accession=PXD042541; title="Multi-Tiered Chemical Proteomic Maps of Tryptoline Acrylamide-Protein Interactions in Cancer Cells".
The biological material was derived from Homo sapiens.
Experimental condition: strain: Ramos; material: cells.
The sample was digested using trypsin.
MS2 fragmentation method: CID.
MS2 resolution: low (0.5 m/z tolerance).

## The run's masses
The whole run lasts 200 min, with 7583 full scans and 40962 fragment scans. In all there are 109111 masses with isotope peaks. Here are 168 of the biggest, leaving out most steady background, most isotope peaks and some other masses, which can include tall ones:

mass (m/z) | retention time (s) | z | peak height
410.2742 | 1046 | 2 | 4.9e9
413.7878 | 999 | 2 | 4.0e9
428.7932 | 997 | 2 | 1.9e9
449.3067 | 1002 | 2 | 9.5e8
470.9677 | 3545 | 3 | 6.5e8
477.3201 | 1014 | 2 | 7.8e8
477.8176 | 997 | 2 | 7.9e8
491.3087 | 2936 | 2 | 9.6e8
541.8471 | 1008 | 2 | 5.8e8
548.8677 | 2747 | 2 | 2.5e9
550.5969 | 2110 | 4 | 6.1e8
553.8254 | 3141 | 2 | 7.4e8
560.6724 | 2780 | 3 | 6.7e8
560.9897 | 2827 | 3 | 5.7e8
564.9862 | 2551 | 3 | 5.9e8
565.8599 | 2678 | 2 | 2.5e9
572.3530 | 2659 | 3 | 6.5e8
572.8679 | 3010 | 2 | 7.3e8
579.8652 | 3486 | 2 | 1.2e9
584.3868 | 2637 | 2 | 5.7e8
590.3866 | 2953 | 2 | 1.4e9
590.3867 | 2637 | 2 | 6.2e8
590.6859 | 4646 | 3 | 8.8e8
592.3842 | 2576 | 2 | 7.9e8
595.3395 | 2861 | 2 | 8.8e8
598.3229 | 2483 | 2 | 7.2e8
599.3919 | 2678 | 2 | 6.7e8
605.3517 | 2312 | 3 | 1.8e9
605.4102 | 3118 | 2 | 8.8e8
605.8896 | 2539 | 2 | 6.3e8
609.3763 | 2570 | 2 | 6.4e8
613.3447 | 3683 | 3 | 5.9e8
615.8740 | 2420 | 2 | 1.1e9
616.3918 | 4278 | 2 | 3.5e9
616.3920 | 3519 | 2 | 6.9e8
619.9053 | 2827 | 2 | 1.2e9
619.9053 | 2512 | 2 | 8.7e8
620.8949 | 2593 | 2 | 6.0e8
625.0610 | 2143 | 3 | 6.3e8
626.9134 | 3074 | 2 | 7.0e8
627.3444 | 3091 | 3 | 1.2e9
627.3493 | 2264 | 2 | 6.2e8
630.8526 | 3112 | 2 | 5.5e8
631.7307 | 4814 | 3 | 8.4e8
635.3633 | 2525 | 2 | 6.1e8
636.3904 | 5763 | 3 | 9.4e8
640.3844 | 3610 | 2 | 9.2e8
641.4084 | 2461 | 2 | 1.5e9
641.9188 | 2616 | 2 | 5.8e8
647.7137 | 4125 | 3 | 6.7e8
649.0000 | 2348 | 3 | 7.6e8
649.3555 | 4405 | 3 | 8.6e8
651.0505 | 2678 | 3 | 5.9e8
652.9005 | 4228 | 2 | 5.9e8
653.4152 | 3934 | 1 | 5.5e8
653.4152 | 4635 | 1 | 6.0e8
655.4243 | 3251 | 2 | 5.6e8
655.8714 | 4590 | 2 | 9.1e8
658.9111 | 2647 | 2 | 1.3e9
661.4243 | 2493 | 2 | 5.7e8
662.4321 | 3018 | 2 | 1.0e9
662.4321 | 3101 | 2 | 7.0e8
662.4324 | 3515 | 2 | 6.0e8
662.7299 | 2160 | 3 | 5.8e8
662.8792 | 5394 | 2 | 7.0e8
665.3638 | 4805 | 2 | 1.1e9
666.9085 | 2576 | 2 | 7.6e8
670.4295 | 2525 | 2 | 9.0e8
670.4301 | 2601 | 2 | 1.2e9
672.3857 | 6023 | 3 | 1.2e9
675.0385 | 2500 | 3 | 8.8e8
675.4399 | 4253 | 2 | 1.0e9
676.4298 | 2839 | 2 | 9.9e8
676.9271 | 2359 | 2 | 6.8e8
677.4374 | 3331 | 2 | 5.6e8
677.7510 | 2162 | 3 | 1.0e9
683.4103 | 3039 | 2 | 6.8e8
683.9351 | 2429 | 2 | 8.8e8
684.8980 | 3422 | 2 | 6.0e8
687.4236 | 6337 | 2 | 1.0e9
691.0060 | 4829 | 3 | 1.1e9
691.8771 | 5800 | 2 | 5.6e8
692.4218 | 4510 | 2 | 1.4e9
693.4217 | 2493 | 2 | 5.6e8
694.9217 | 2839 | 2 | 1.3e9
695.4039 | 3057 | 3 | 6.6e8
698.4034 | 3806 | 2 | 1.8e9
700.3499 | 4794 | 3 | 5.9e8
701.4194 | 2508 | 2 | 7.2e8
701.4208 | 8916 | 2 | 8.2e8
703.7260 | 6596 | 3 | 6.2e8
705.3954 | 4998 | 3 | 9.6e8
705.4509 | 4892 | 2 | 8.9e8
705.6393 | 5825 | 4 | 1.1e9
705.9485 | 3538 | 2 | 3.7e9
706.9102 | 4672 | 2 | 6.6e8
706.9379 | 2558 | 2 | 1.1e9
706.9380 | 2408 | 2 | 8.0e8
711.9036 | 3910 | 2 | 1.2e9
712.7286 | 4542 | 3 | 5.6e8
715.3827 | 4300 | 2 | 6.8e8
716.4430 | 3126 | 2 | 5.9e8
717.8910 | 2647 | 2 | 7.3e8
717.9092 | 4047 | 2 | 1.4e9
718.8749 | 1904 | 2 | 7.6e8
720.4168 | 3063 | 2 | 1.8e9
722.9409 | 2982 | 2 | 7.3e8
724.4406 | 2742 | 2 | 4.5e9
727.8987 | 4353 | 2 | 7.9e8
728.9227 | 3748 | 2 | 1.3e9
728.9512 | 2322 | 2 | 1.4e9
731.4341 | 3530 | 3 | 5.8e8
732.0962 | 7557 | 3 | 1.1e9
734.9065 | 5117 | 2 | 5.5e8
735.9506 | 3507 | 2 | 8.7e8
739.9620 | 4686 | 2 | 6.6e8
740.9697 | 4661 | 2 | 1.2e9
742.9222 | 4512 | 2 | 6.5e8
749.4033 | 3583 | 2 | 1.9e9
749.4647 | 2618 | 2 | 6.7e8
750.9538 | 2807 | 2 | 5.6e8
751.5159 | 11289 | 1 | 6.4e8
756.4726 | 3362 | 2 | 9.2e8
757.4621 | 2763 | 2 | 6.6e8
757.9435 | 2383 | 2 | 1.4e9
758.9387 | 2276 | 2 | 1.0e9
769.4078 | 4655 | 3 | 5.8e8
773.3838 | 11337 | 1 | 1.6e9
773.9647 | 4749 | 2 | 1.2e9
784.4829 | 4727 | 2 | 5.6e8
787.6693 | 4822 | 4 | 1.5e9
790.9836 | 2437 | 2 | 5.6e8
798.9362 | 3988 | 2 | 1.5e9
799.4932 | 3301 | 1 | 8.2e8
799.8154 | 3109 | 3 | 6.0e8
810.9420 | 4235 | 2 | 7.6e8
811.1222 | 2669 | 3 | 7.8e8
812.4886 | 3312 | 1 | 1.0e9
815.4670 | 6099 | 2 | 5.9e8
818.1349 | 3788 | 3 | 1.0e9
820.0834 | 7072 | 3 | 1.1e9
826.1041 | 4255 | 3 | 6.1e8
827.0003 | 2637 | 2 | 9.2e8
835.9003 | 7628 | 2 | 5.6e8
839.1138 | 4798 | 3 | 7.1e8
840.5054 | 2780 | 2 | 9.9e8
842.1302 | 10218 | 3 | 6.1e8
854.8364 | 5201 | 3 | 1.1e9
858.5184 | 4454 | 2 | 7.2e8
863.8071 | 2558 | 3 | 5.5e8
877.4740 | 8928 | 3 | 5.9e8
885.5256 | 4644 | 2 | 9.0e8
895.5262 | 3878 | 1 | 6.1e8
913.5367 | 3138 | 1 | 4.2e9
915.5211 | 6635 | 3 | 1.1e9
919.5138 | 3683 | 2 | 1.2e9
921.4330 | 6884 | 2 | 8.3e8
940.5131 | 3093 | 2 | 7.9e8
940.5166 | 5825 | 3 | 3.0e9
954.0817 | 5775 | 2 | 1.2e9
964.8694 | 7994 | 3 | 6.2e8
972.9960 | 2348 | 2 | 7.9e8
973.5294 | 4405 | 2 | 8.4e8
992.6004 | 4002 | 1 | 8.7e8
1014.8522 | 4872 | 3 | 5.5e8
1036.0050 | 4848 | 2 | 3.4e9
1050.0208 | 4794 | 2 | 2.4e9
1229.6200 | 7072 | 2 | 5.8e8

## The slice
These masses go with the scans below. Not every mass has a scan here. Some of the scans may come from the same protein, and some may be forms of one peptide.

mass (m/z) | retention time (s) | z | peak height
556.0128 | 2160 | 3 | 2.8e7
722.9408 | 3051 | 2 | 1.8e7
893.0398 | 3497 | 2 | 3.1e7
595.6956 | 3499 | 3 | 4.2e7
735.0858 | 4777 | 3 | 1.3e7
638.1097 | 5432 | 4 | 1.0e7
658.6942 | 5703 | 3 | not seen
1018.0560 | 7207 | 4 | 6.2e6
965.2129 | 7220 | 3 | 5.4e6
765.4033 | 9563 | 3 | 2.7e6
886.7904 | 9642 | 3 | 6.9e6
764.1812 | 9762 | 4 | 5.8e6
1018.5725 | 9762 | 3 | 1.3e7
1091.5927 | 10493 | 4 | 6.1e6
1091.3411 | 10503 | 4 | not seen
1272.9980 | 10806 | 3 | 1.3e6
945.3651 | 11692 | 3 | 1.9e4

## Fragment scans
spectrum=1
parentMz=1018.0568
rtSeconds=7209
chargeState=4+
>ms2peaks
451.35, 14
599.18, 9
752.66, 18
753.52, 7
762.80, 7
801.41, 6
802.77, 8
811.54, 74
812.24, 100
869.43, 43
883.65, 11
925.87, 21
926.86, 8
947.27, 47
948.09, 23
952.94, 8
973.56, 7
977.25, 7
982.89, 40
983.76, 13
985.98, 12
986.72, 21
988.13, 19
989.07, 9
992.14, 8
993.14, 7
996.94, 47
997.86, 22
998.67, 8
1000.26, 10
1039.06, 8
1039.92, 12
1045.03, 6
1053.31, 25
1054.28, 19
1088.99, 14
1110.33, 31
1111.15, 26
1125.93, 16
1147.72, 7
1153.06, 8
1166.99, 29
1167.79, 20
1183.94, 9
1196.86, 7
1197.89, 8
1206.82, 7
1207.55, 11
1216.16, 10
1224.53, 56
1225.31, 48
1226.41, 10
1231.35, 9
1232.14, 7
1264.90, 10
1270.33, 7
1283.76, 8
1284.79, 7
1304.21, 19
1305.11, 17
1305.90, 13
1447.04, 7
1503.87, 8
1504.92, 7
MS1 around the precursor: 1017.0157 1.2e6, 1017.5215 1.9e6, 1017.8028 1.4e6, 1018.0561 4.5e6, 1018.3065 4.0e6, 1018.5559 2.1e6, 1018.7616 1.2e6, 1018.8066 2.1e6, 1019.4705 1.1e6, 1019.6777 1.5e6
ID: (tmtpro)-TDREYQEYNPYEVLNLDPGATVAEIK(tmtpro)K(tmtpro) picked at isotope +1
Reliability: 45%
Next best: (tmtpro)-TDREYQEYN(deam)PYEVLNLDPGATVAEIK(tmtpro)K(tmtpro) (40%); (tmtpro)-TDREYQEYNPYEVLN(deam)LDPGATVAEIK(tmtpro)K(tmtpro) (5%); (tmtpro)-TDREYQ(deam)EYNPYEVLNLDPGATVAEIK(tmtpro)K(tmtpro) (5%)
The 1 Da shift has two readings: isotope or deamidation.
From: Translocation protein SEC63 homolog (SEC63, Q9UGP8)
Annotated peaks for the leading candidate: 811.54 (y10++); 1224.53 (b17++); 996.94 (y3+); 947.27 (b12++); 869.43 (y11++); 982.89 (y13++); 1110.33 (b15++); 1166.99 (b16++); 1053.31 (b14++); 997.86 (y3+ iso1); 925.87 (y12++); 752.66 (b9++); 1125.93 (y4+); 451.35 (y1+); 1088.99 (y15++); 883.65 (y2+); 599.18 (y5++); 1503.87 (b9+); 1504.92 (b9+ iso1); 1196.86 (y5+); 1206.82 (b26+++)

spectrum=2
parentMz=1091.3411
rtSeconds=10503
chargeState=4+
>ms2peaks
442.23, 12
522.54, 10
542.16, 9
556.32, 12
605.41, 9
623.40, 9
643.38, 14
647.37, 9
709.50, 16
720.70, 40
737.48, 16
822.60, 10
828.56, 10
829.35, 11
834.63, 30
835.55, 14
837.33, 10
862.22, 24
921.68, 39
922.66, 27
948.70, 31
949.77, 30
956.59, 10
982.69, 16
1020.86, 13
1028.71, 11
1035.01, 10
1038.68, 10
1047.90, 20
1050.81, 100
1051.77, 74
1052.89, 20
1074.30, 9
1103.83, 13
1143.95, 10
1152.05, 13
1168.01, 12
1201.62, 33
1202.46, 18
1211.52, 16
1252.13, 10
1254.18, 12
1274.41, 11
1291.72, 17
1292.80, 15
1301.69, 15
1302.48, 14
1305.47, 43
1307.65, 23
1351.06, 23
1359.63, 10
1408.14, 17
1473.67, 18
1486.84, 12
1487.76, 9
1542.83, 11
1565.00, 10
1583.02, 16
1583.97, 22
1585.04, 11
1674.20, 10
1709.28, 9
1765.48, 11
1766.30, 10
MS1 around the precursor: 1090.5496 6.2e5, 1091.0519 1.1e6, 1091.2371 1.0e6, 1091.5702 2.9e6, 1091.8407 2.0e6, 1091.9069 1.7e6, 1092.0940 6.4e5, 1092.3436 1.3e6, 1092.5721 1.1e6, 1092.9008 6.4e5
ID: (tmtpro)-SK(tmtpro)EEPLFPFNLDEFVTVDEVIEEVNPSQAK(tmtpro)
Reliability: 90%
From: Zinc finger protein 638 (ZNF638, Q14966)
Annotated peaks: 1305.47 (y9+); 720.70 (b7++); 1201.62 (b15++); 948.70 (y6+); 834.63 (y5+); 1047.90 (y7+); 737.48 (y4+); 1301.69 (b17++); 835.55 (y5+ iso1); 1152.05 (b14++); 522.54 (y2+); 1252.13 (b16++); 542.16 (b4++)

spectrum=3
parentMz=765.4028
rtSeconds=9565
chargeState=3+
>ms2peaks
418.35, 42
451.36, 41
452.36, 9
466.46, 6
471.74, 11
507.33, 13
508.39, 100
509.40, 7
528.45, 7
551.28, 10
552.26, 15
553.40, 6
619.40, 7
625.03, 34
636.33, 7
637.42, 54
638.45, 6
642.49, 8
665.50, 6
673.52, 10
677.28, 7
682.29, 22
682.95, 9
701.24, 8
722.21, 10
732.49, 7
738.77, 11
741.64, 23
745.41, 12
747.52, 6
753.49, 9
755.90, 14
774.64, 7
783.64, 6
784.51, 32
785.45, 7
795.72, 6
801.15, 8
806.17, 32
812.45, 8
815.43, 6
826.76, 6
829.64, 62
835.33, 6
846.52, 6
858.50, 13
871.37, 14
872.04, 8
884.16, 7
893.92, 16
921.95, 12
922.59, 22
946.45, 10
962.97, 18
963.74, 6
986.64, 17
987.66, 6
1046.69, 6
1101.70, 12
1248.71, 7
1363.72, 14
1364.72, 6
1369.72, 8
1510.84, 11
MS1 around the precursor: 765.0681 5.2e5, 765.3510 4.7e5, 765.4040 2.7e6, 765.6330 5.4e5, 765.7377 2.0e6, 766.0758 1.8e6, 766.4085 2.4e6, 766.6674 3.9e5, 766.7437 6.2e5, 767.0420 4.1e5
ID: (tmtpro)-LPDDLQDFDFFEGK(tmtpro)
Reliability: 99%
From: INO80 complex subunit D (INO80D, Q53TQ3)
Annotated peaks: 508.39 (y2+); 829.64 (b11++); 637.42 (y3+); 418.35 (b1+); 451.36 (y1+); 625.03 (b8++); 784.51 (y4+); 922.59 (b13++); 682.29 (b9++); 986.64 (b6+); 893.92 (b12++); 755.90 (b10++); 1363.72 (b9+); 858.50 (b5+); 745.41 (b4+); 1101.70 (b7+); 1510.84 (b10+); 551.28 (b7++); 673.52 (b9-H2O++); 452.36 (y1+ iso1); 509.40 (y2+ iso1); 619.40 (y3-H2O+); 785.45 (y4+ iso1); 1248.71 (b8+); 638.45 (y3+ iso1); 1364.72 (b9+ iso1); 466.46 (y5++); 1046.69 (y6+); 987.66 (b6+ iso1)

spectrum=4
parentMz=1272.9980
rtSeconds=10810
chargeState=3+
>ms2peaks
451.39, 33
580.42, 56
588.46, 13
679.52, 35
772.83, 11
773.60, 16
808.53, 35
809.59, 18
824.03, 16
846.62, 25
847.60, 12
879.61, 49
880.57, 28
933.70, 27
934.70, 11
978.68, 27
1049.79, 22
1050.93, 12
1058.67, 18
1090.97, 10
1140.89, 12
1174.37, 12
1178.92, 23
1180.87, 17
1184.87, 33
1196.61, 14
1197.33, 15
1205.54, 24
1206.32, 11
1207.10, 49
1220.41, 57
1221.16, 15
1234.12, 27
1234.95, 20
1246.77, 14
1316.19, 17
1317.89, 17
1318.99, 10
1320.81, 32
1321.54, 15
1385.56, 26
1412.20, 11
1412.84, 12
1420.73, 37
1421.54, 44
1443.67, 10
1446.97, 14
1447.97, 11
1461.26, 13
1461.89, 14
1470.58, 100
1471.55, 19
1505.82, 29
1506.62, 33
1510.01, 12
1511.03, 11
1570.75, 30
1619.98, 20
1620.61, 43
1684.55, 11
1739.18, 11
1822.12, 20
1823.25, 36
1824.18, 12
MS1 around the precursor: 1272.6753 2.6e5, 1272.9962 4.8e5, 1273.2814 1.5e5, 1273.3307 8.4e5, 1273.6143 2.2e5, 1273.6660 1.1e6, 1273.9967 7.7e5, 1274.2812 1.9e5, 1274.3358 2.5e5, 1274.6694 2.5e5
ID: (tmtpro)-GILEESPSEAEDFISGITQTMVEAVAEVEK(tmtpro)
Reliability: 99%
From: Zinc finger protein 638 (ZNF638, Q14966)
Annotated peaks: 580.42 (y2+); 879.61 (y5+); 679.52 (y3+); 808.53 (y4+); 451.39 (y1+); 880.57 (y5+ iso1); 978.68 (y6+); 933.70 (b6+); 846.62 (b5+); 1205.54 (b20++); 1049.79 (y7+); 1822.12 (b14+); 809.59 (y4+ iso1); 1317.89 (b10+); 1246.77 (b9+); 588.46 (b3+); 1050.93 (y7+ iso1); 847.60 (b5+ iso1); 1510.01 (y11+); 934.70 (b6+ iso1); 1511.03 (y11+ iso1); 1318.99 (b10+ iso1); 1090.97 (b18++)

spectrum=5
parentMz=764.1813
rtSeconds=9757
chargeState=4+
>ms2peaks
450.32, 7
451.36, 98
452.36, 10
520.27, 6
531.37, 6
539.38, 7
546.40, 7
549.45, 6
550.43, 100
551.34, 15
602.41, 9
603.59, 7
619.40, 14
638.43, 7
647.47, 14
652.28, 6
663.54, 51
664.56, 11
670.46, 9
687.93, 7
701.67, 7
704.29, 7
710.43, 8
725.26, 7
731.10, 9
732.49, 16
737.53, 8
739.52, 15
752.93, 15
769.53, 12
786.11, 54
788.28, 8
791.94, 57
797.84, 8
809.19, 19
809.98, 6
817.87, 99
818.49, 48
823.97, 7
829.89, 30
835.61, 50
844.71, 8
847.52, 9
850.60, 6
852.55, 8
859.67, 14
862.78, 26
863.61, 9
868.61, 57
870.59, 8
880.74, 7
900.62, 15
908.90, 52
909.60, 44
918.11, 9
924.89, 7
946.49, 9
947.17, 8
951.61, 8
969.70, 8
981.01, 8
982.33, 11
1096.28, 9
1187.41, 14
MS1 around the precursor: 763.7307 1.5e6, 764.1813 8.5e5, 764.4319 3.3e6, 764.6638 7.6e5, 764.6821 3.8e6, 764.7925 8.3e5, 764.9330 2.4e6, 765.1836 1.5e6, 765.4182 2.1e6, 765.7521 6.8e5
ID: (tmtpro)-SQVLDDEDSNNITVGSLVTVLVK(tmtpro)
Reliability: 99%
From: Translocation protein SEC63 homolog (SEC63, Q9UGP8)
Annotated peaks: 550.43 (y2+); 817.87 (b12++); 451.36 (y1+); 868.61 (b13++); 908.90 (b14-H2O++); 663.54 (y3+); 732.49 (b4+); 551.34 (y2+ iso1); 619.40 (b3+); 859.67 (b13-H2O++); 647.47 (b9++); 664.56 (y3+ iso1); 982.33 (y16++); 452.36 (y1+ iso1); 602.41 (b3-NH3+); 1096.28 (b18++); 946.49 (b15++); 863.61 (y5+); 918.11 (b14++); 847.52 (b5+); 710.43 (y11++); 981.01 (b16-H2O++); 924.89 (y15++); 823.97 (y13++); 520.27 (b2+)

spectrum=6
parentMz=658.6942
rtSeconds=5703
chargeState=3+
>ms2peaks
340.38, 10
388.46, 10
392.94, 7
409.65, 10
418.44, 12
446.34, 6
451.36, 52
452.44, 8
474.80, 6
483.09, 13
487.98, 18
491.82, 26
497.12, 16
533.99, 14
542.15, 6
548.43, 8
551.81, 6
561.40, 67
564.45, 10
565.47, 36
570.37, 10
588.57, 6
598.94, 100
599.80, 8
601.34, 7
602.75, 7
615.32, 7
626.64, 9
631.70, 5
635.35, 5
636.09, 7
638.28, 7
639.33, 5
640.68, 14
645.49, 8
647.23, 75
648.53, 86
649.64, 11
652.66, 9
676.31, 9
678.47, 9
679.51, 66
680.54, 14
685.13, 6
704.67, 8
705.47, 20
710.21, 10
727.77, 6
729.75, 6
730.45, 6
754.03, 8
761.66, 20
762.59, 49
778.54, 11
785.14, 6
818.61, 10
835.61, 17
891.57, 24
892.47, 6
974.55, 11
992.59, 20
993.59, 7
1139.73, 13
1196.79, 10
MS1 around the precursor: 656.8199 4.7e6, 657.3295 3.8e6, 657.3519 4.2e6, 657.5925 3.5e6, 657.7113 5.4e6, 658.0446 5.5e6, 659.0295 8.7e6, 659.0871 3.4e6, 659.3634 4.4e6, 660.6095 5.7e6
ID: unassigned

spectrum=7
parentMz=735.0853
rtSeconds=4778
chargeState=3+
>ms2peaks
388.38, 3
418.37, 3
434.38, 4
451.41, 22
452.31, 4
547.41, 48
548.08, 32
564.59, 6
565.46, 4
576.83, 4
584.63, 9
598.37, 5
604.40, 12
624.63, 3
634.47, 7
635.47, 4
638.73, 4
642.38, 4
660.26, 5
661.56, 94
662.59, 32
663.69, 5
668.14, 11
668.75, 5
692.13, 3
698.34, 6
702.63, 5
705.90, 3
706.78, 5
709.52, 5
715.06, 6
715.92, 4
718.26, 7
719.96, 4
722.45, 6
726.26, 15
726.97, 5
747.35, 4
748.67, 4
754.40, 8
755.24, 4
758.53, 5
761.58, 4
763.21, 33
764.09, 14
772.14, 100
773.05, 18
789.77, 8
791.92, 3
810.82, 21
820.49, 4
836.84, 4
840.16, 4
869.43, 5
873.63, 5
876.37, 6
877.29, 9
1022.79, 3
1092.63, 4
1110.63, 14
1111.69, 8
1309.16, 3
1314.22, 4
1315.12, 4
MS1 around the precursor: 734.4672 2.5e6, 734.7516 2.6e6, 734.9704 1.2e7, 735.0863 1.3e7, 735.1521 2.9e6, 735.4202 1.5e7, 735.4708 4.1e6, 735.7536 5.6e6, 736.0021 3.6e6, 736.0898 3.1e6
ID: SDSYMGLDQIK(tmtpro)PLK(tmtpro)
Reliability: 99%
From: Translocation protein SEC63 homolog (SEC63, Q9UGP8)
Annotated peaks: 772.14 (b11++); 661.56 (y3+); 763.21 (b11-H2O++); 662.59 (y3+ iso1); 451.41 (y1+); 810.82 (y9++); 1110.63 (b10+); 604.40 (y5++); 668.14 (y6++ or y12+++); 877.29 (b13++); 584.63 (y10+++); 754.40 (b7+); 1111.69 (b10+ iso1); 564.59 (y2+); 876.37 (y10++); 869.43 (b8+); 755.24 (b7+ iso1); 820.49 (b12++); 452.31 (y1+ iso1); 434.38 (y1-NH3+)

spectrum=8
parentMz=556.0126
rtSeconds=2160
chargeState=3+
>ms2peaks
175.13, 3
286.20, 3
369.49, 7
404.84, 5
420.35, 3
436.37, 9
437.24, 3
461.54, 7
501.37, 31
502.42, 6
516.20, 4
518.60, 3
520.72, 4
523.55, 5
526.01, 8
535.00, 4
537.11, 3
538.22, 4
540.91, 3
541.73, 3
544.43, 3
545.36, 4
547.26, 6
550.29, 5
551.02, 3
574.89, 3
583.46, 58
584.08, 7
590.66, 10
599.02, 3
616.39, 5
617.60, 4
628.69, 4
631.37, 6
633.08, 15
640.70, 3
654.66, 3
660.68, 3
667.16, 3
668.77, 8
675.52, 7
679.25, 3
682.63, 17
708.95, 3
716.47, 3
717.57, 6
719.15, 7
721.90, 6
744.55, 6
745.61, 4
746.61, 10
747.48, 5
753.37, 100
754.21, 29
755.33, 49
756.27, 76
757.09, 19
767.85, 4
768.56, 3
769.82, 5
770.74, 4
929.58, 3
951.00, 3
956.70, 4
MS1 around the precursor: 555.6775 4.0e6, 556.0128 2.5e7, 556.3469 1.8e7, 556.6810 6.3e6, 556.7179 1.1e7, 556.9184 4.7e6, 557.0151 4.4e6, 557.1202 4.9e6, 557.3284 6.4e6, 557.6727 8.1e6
ID: (tmtpro)-K(tmtpro)ALEDVVQR
Reliability: 99%
From: Zinc finger protein 638 (ZNF638, Q14966)
Annotated peaks: 583.46 (b5++); 501.37 (y4+); 682.63 (b7++); 633.08 (b6++); 746.61 (b8++); 526.01 (b4++); 502.42 (y4+ iso1); 616.39 (y5+); 175.13 (y1+); 929.58 (y8+)

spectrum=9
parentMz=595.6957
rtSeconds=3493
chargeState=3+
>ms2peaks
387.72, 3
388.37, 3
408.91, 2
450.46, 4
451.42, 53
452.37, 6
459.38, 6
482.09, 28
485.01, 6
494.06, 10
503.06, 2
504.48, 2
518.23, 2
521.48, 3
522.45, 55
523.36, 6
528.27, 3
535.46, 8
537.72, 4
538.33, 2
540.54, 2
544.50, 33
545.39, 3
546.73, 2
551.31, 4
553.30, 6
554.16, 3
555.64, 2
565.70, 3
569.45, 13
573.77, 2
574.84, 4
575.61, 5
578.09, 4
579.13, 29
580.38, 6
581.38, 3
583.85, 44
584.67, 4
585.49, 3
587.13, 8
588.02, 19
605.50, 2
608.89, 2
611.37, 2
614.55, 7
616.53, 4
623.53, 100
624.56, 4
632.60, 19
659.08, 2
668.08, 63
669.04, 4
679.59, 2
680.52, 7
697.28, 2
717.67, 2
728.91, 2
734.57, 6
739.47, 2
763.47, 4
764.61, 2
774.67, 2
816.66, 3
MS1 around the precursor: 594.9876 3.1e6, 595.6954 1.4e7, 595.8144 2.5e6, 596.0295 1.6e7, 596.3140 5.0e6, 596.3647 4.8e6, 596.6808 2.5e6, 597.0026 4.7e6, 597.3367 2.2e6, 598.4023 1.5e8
ID: (tmtpro)-AVEIVTSTSAAK(tmtpro)
Reliability: 90%
From: Zinc finger protein 638 (ZNF638, Q14966)
Annotated peaks: 623.53 (b10-H2O++); 668.08 (b11++); 522.45 (y2+); 451.42 (y1+); 544.50 (b8-H2O++); 632.60 (b10++); 588.02 (b9-H2O++); 494.06 (b7-H2O++); 680.52 (y4+); 523.36 (y2+ iso1); 452.37 (y1+ iso1); 816.66 (b5+)

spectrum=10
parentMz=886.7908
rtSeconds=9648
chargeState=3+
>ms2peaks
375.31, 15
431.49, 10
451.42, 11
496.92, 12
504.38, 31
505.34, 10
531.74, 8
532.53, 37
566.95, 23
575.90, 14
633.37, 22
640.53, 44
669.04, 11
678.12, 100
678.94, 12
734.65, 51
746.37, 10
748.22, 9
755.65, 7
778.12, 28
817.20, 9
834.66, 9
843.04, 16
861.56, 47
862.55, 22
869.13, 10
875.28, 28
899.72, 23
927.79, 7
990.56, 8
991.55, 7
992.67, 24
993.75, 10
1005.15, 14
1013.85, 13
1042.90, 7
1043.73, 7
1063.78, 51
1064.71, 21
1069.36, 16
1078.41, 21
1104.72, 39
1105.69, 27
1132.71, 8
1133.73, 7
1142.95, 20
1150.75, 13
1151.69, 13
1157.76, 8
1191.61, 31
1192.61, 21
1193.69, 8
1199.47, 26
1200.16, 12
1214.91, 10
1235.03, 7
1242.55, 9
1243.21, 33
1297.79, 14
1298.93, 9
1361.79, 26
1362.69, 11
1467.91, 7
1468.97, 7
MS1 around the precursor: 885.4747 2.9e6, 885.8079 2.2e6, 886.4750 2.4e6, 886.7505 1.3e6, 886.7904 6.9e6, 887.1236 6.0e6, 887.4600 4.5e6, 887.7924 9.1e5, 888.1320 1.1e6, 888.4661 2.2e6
ID: (tmtpro)-ESASSILASFGLSNEDLEELSR
Reliability: 99%
From: Zinc finger protein 638 (ZNF638, Q14966)
Annotated peaks: 678.12 (b11++); 734.65 (b12++); 1063.78 (b8+); 861.56 (y7+); 1104.72 (y9+); 532.53 (b8++); 504.38 (y4+); 1191.61 (y10+); 778.12 (b13++); 1105.69 (y9+ iso1); 1199.47 (b20++); 1361.79 (y12+); 992.67 (b7+); 899.72 (b15++); 862.55 (y7+ iso1); 633.37 (y5+); 1078.41 (b18++); 1192.61 (y10+ iso1); 1064.71 (b8+ iso1); 1142.95 (b19++); 1069.36 (b18-H2O++ or y20++); 375.31 (y3+); 1297.79 (b10+); 1013.85 (b17++); 1150.75 (b9+); 496.92 (b7++); 1362.69 (y12+ iso1); 669.04 (b11-H2O++); 431.49 (y7++); 993.75 (b7+ iso1); 505.34 (y4+ iso1); 1298.93 (b10+ iso1); 990.56 (y8+); 1132.71 (b9-H2O+); 1468.97 (b12+ iso1); 1467.91 (b12+)

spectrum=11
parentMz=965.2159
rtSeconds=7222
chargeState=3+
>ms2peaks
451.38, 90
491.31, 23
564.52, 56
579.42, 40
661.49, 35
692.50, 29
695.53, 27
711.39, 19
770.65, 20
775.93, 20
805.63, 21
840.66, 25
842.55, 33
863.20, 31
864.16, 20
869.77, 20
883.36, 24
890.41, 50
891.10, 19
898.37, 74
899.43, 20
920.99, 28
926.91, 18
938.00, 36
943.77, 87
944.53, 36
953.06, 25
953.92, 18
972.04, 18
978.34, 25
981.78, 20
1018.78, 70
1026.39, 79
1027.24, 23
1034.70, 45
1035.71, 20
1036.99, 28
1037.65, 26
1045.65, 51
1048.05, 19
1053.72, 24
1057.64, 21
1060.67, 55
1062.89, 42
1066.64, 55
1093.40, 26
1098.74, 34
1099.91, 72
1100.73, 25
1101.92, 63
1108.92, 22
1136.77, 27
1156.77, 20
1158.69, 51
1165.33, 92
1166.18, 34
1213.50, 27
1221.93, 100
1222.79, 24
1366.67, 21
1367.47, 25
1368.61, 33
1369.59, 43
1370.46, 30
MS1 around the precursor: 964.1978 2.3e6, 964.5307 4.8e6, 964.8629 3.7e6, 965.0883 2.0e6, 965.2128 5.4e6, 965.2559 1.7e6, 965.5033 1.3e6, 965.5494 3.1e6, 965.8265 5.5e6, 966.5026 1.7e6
ID: (tmtpro)-MK(tmtpro)IPETLEEDQQFMLK(tmtpro) picked at isotope +1
Reliability: 99%
From: Translocation protein SEC63 homolog (SEC63, Q9UGP8)
Annotated peaks: 1221.93 (b15++); 1165.33 (b14++); 451.38 (y1+); 1026.39 (b12++); 898.37 (b10++); 1099.91 (b13++); 564.52 (y2+); 1098.74 (y6+); 842.55 (y4+); 695.53 (y3+); 840.66 (b9++ or a2+); 953.06 (b11-H2O++); 491.31 (b3++); 981.78 (b3+); 775.93 (b8++)

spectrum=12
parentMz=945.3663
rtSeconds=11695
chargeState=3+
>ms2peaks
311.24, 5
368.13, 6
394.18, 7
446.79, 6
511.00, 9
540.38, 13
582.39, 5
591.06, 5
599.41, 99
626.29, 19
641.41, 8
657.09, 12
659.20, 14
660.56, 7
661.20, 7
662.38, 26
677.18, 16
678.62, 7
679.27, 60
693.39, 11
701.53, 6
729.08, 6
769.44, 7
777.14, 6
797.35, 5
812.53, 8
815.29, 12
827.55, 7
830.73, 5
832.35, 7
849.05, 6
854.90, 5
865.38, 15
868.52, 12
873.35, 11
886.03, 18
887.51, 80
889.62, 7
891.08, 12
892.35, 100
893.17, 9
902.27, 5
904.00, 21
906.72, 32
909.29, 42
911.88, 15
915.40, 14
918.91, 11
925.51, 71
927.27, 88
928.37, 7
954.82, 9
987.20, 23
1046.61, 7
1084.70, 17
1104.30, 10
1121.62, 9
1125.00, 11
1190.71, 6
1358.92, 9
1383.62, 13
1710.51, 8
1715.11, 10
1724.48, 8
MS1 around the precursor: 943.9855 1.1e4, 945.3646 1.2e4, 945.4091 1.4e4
ID: unassigned

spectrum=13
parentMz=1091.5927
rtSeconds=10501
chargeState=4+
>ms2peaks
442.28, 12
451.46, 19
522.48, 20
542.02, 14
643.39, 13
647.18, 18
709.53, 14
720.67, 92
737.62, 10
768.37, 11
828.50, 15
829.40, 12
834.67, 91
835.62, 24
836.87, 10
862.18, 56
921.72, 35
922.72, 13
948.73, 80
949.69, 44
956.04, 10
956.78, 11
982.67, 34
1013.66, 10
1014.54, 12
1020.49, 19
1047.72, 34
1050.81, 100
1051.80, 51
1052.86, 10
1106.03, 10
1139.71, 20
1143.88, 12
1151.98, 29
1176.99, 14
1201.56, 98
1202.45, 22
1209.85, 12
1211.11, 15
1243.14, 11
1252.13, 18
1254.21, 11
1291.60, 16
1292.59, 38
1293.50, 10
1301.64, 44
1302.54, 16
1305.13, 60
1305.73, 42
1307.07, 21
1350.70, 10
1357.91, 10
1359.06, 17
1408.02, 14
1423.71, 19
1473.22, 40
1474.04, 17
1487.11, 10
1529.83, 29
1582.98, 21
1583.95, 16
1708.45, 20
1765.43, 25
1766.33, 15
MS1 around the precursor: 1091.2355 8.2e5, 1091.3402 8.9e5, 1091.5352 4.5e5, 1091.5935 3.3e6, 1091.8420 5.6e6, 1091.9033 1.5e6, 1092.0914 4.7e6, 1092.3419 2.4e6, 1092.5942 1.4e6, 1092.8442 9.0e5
Compared with scan 2, this peptide measures about 1.01 Da heavier. Shared peaks include scan 2's b16++, b17++, y2+, y4+, y5+, y6+, y7+ and y9+.
ID: (tmtpro)-SK(tmtpro)EEPLFPFN(deam)LDEFVTVDEVIEEVNPSQAK(tmtpro)
Reliability: 65%
From: Zinc finger protein 638 (ZNF638, Q14966), if the peptide is right
Annotated peaks: 1201.56 (b15++); 720.67 (b7++); 834.67 (y5+); 948.73 (y6+); 949.69 (y6+ iso1); 1301.64 (b17++); 1305.73 (y9+); 1473.22 (b20++); 1047.72 (y7+); 1529.83 (b21++); 1765.43 (b25++); 835.62 (y5+ iso1); 522.48 (y2+); 1708.45 (b24++); 451.46 (y1+); 1423.71 (b19++); 1252.13 (b16++); 647.18 (b6++); 542.02 (b4++); 1176.99 (y8+); 956.78 (b11++); 737.62 (y4+)

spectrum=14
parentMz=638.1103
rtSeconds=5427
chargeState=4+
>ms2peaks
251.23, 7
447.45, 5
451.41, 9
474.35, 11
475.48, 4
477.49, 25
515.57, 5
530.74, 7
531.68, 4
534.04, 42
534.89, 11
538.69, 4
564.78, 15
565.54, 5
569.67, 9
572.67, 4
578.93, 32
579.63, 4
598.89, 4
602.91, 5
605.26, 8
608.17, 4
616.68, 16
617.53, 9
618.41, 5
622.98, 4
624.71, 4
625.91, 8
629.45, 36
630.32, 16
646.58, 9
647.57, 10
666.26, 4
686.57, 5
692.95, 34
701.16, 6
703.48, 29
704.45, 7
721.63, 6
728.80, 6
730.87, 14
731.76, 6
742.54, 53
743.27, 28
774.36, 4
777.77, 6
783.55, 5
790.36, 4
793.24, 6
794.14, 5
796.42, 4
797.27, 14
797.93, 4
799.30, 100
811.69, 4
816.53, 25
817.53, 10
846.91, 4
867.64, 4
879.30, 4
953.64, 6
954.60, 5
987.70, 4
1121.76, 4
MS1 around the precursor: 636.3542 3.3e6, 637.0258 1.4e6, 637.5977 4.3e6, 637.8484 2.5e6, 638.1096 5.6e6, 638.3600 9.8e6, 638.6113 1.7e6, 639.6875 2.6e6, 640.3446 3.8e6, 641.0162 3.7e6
ID: (tmtpro)-K(tmtpro)EYVEPELHINDLWR
Reliability: 99%
From: Transcription elongation factor SPT6 (SUPT6H, Q7KZ85)
Annotated peaks: 799.30 (b8++); 742.54 (b7++); 534.04 (y8++); 629.45 (b5++); 692.95 (b12+++); 578.93 (b9+++); 703.48 (y5+); 477.49 (y7++); 816.53 (y6+); 616.68 (b10+++); 564.78 (b4++); 730.87 (b13+++); 474.35 (y3+); 817.53 (y6+ iso1); 704.45 (y5+ iso1); 953.64 (y7+); 475.48 (y3+ iso1); 867.64 (b9++)

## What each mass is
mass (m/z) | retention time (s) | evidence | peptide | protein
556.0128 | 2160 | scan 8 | (tmtpro)-K(tmtpro)ALEDVVQR | ZNF638
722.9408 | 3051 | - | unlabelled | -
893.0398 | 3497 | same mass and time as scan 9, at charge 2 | (tmtpro)-AVEIVTSTSAAK(tmtpro) | ZNF638
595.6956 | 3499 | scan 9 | (tmtpro)-AVEIVTSTSAAK(tmtpro) | ZNF638
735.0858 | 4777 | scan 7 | SDSYMGLDQIK(tmtpro)PLK(tmtpro) | SEC63
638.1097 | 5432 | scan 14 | (tmtpro)-K(tmtpro)EYVEPELHINDLWR | SUPT6H
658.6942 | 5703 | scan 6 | unlabelled | -
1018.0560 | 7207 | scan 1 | (tmtpro)-TDREYQEYNPYEVLNLDPGATVAEIK(tmtpro)K(tmtpro) picked at isotope +1 (uncertain) | SEC63
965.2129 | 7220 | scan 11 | (tmtpro)-MK(tmtpro)IPETLEEDQQFMLK(tmtpro) picked at isotope +1 | SEC63
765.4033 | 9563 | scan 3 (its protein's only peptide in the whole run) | (tmtpro)-LPDDLQDFDFFEGK(tmtpro) | INO80D (rests on one peptide)
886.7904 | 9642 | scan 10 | (tmtpro)-ESASSILASFGLSNEDLEELSR | ZNF638
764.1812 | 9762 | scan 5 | (tmtpro)-SQVLDDEDSNNITVGSLVTVLVK(tmtpro) | SEC63
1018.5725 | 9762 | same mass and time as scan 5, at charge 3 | (tmtpro)-SQVLDDEDSNNITVGSLVTVLVK(tmtpro) | SEC63
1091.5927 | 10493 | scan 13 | (tmtpro)-SK(tmtpro)EEPLFPFN(deam)LDEFVTVDEVIEEVNPSQAK(tmtpro) (uncertain) | ZNF638, if the peptide is right
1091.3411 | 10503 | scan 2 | (tmtpro)-SK(tmtpro)EEPLFPFNLDEFVTVDEVIEEVNPSQAK(tmtpro) | ZNF638
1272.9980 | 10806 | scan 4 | (tmtpro)-GILEESPSEAEDFISGITQTMVEAVAEVEK(tmtpro) | ZNF638
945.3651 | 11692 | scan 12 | unlabelled | -

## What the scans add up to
- Scans 1, 5, 7 and 11: 4 peptides of Translocation protein SEC63 homolog (SEC63, Q9UGP8). These scans cover residues 96-122, 312-327, 451-473 and 700-713 of its 760 residues.
- Scans 2, 4, 8, 9 and 10: 5 peptides of Zinc finger protein 638 (ZNF638, Q14966). These scans cover residues 138-159, 576-584, 783-794, 1238-1267 and 1528-1557 of its 1978 residues. Scan 13 may belong here too.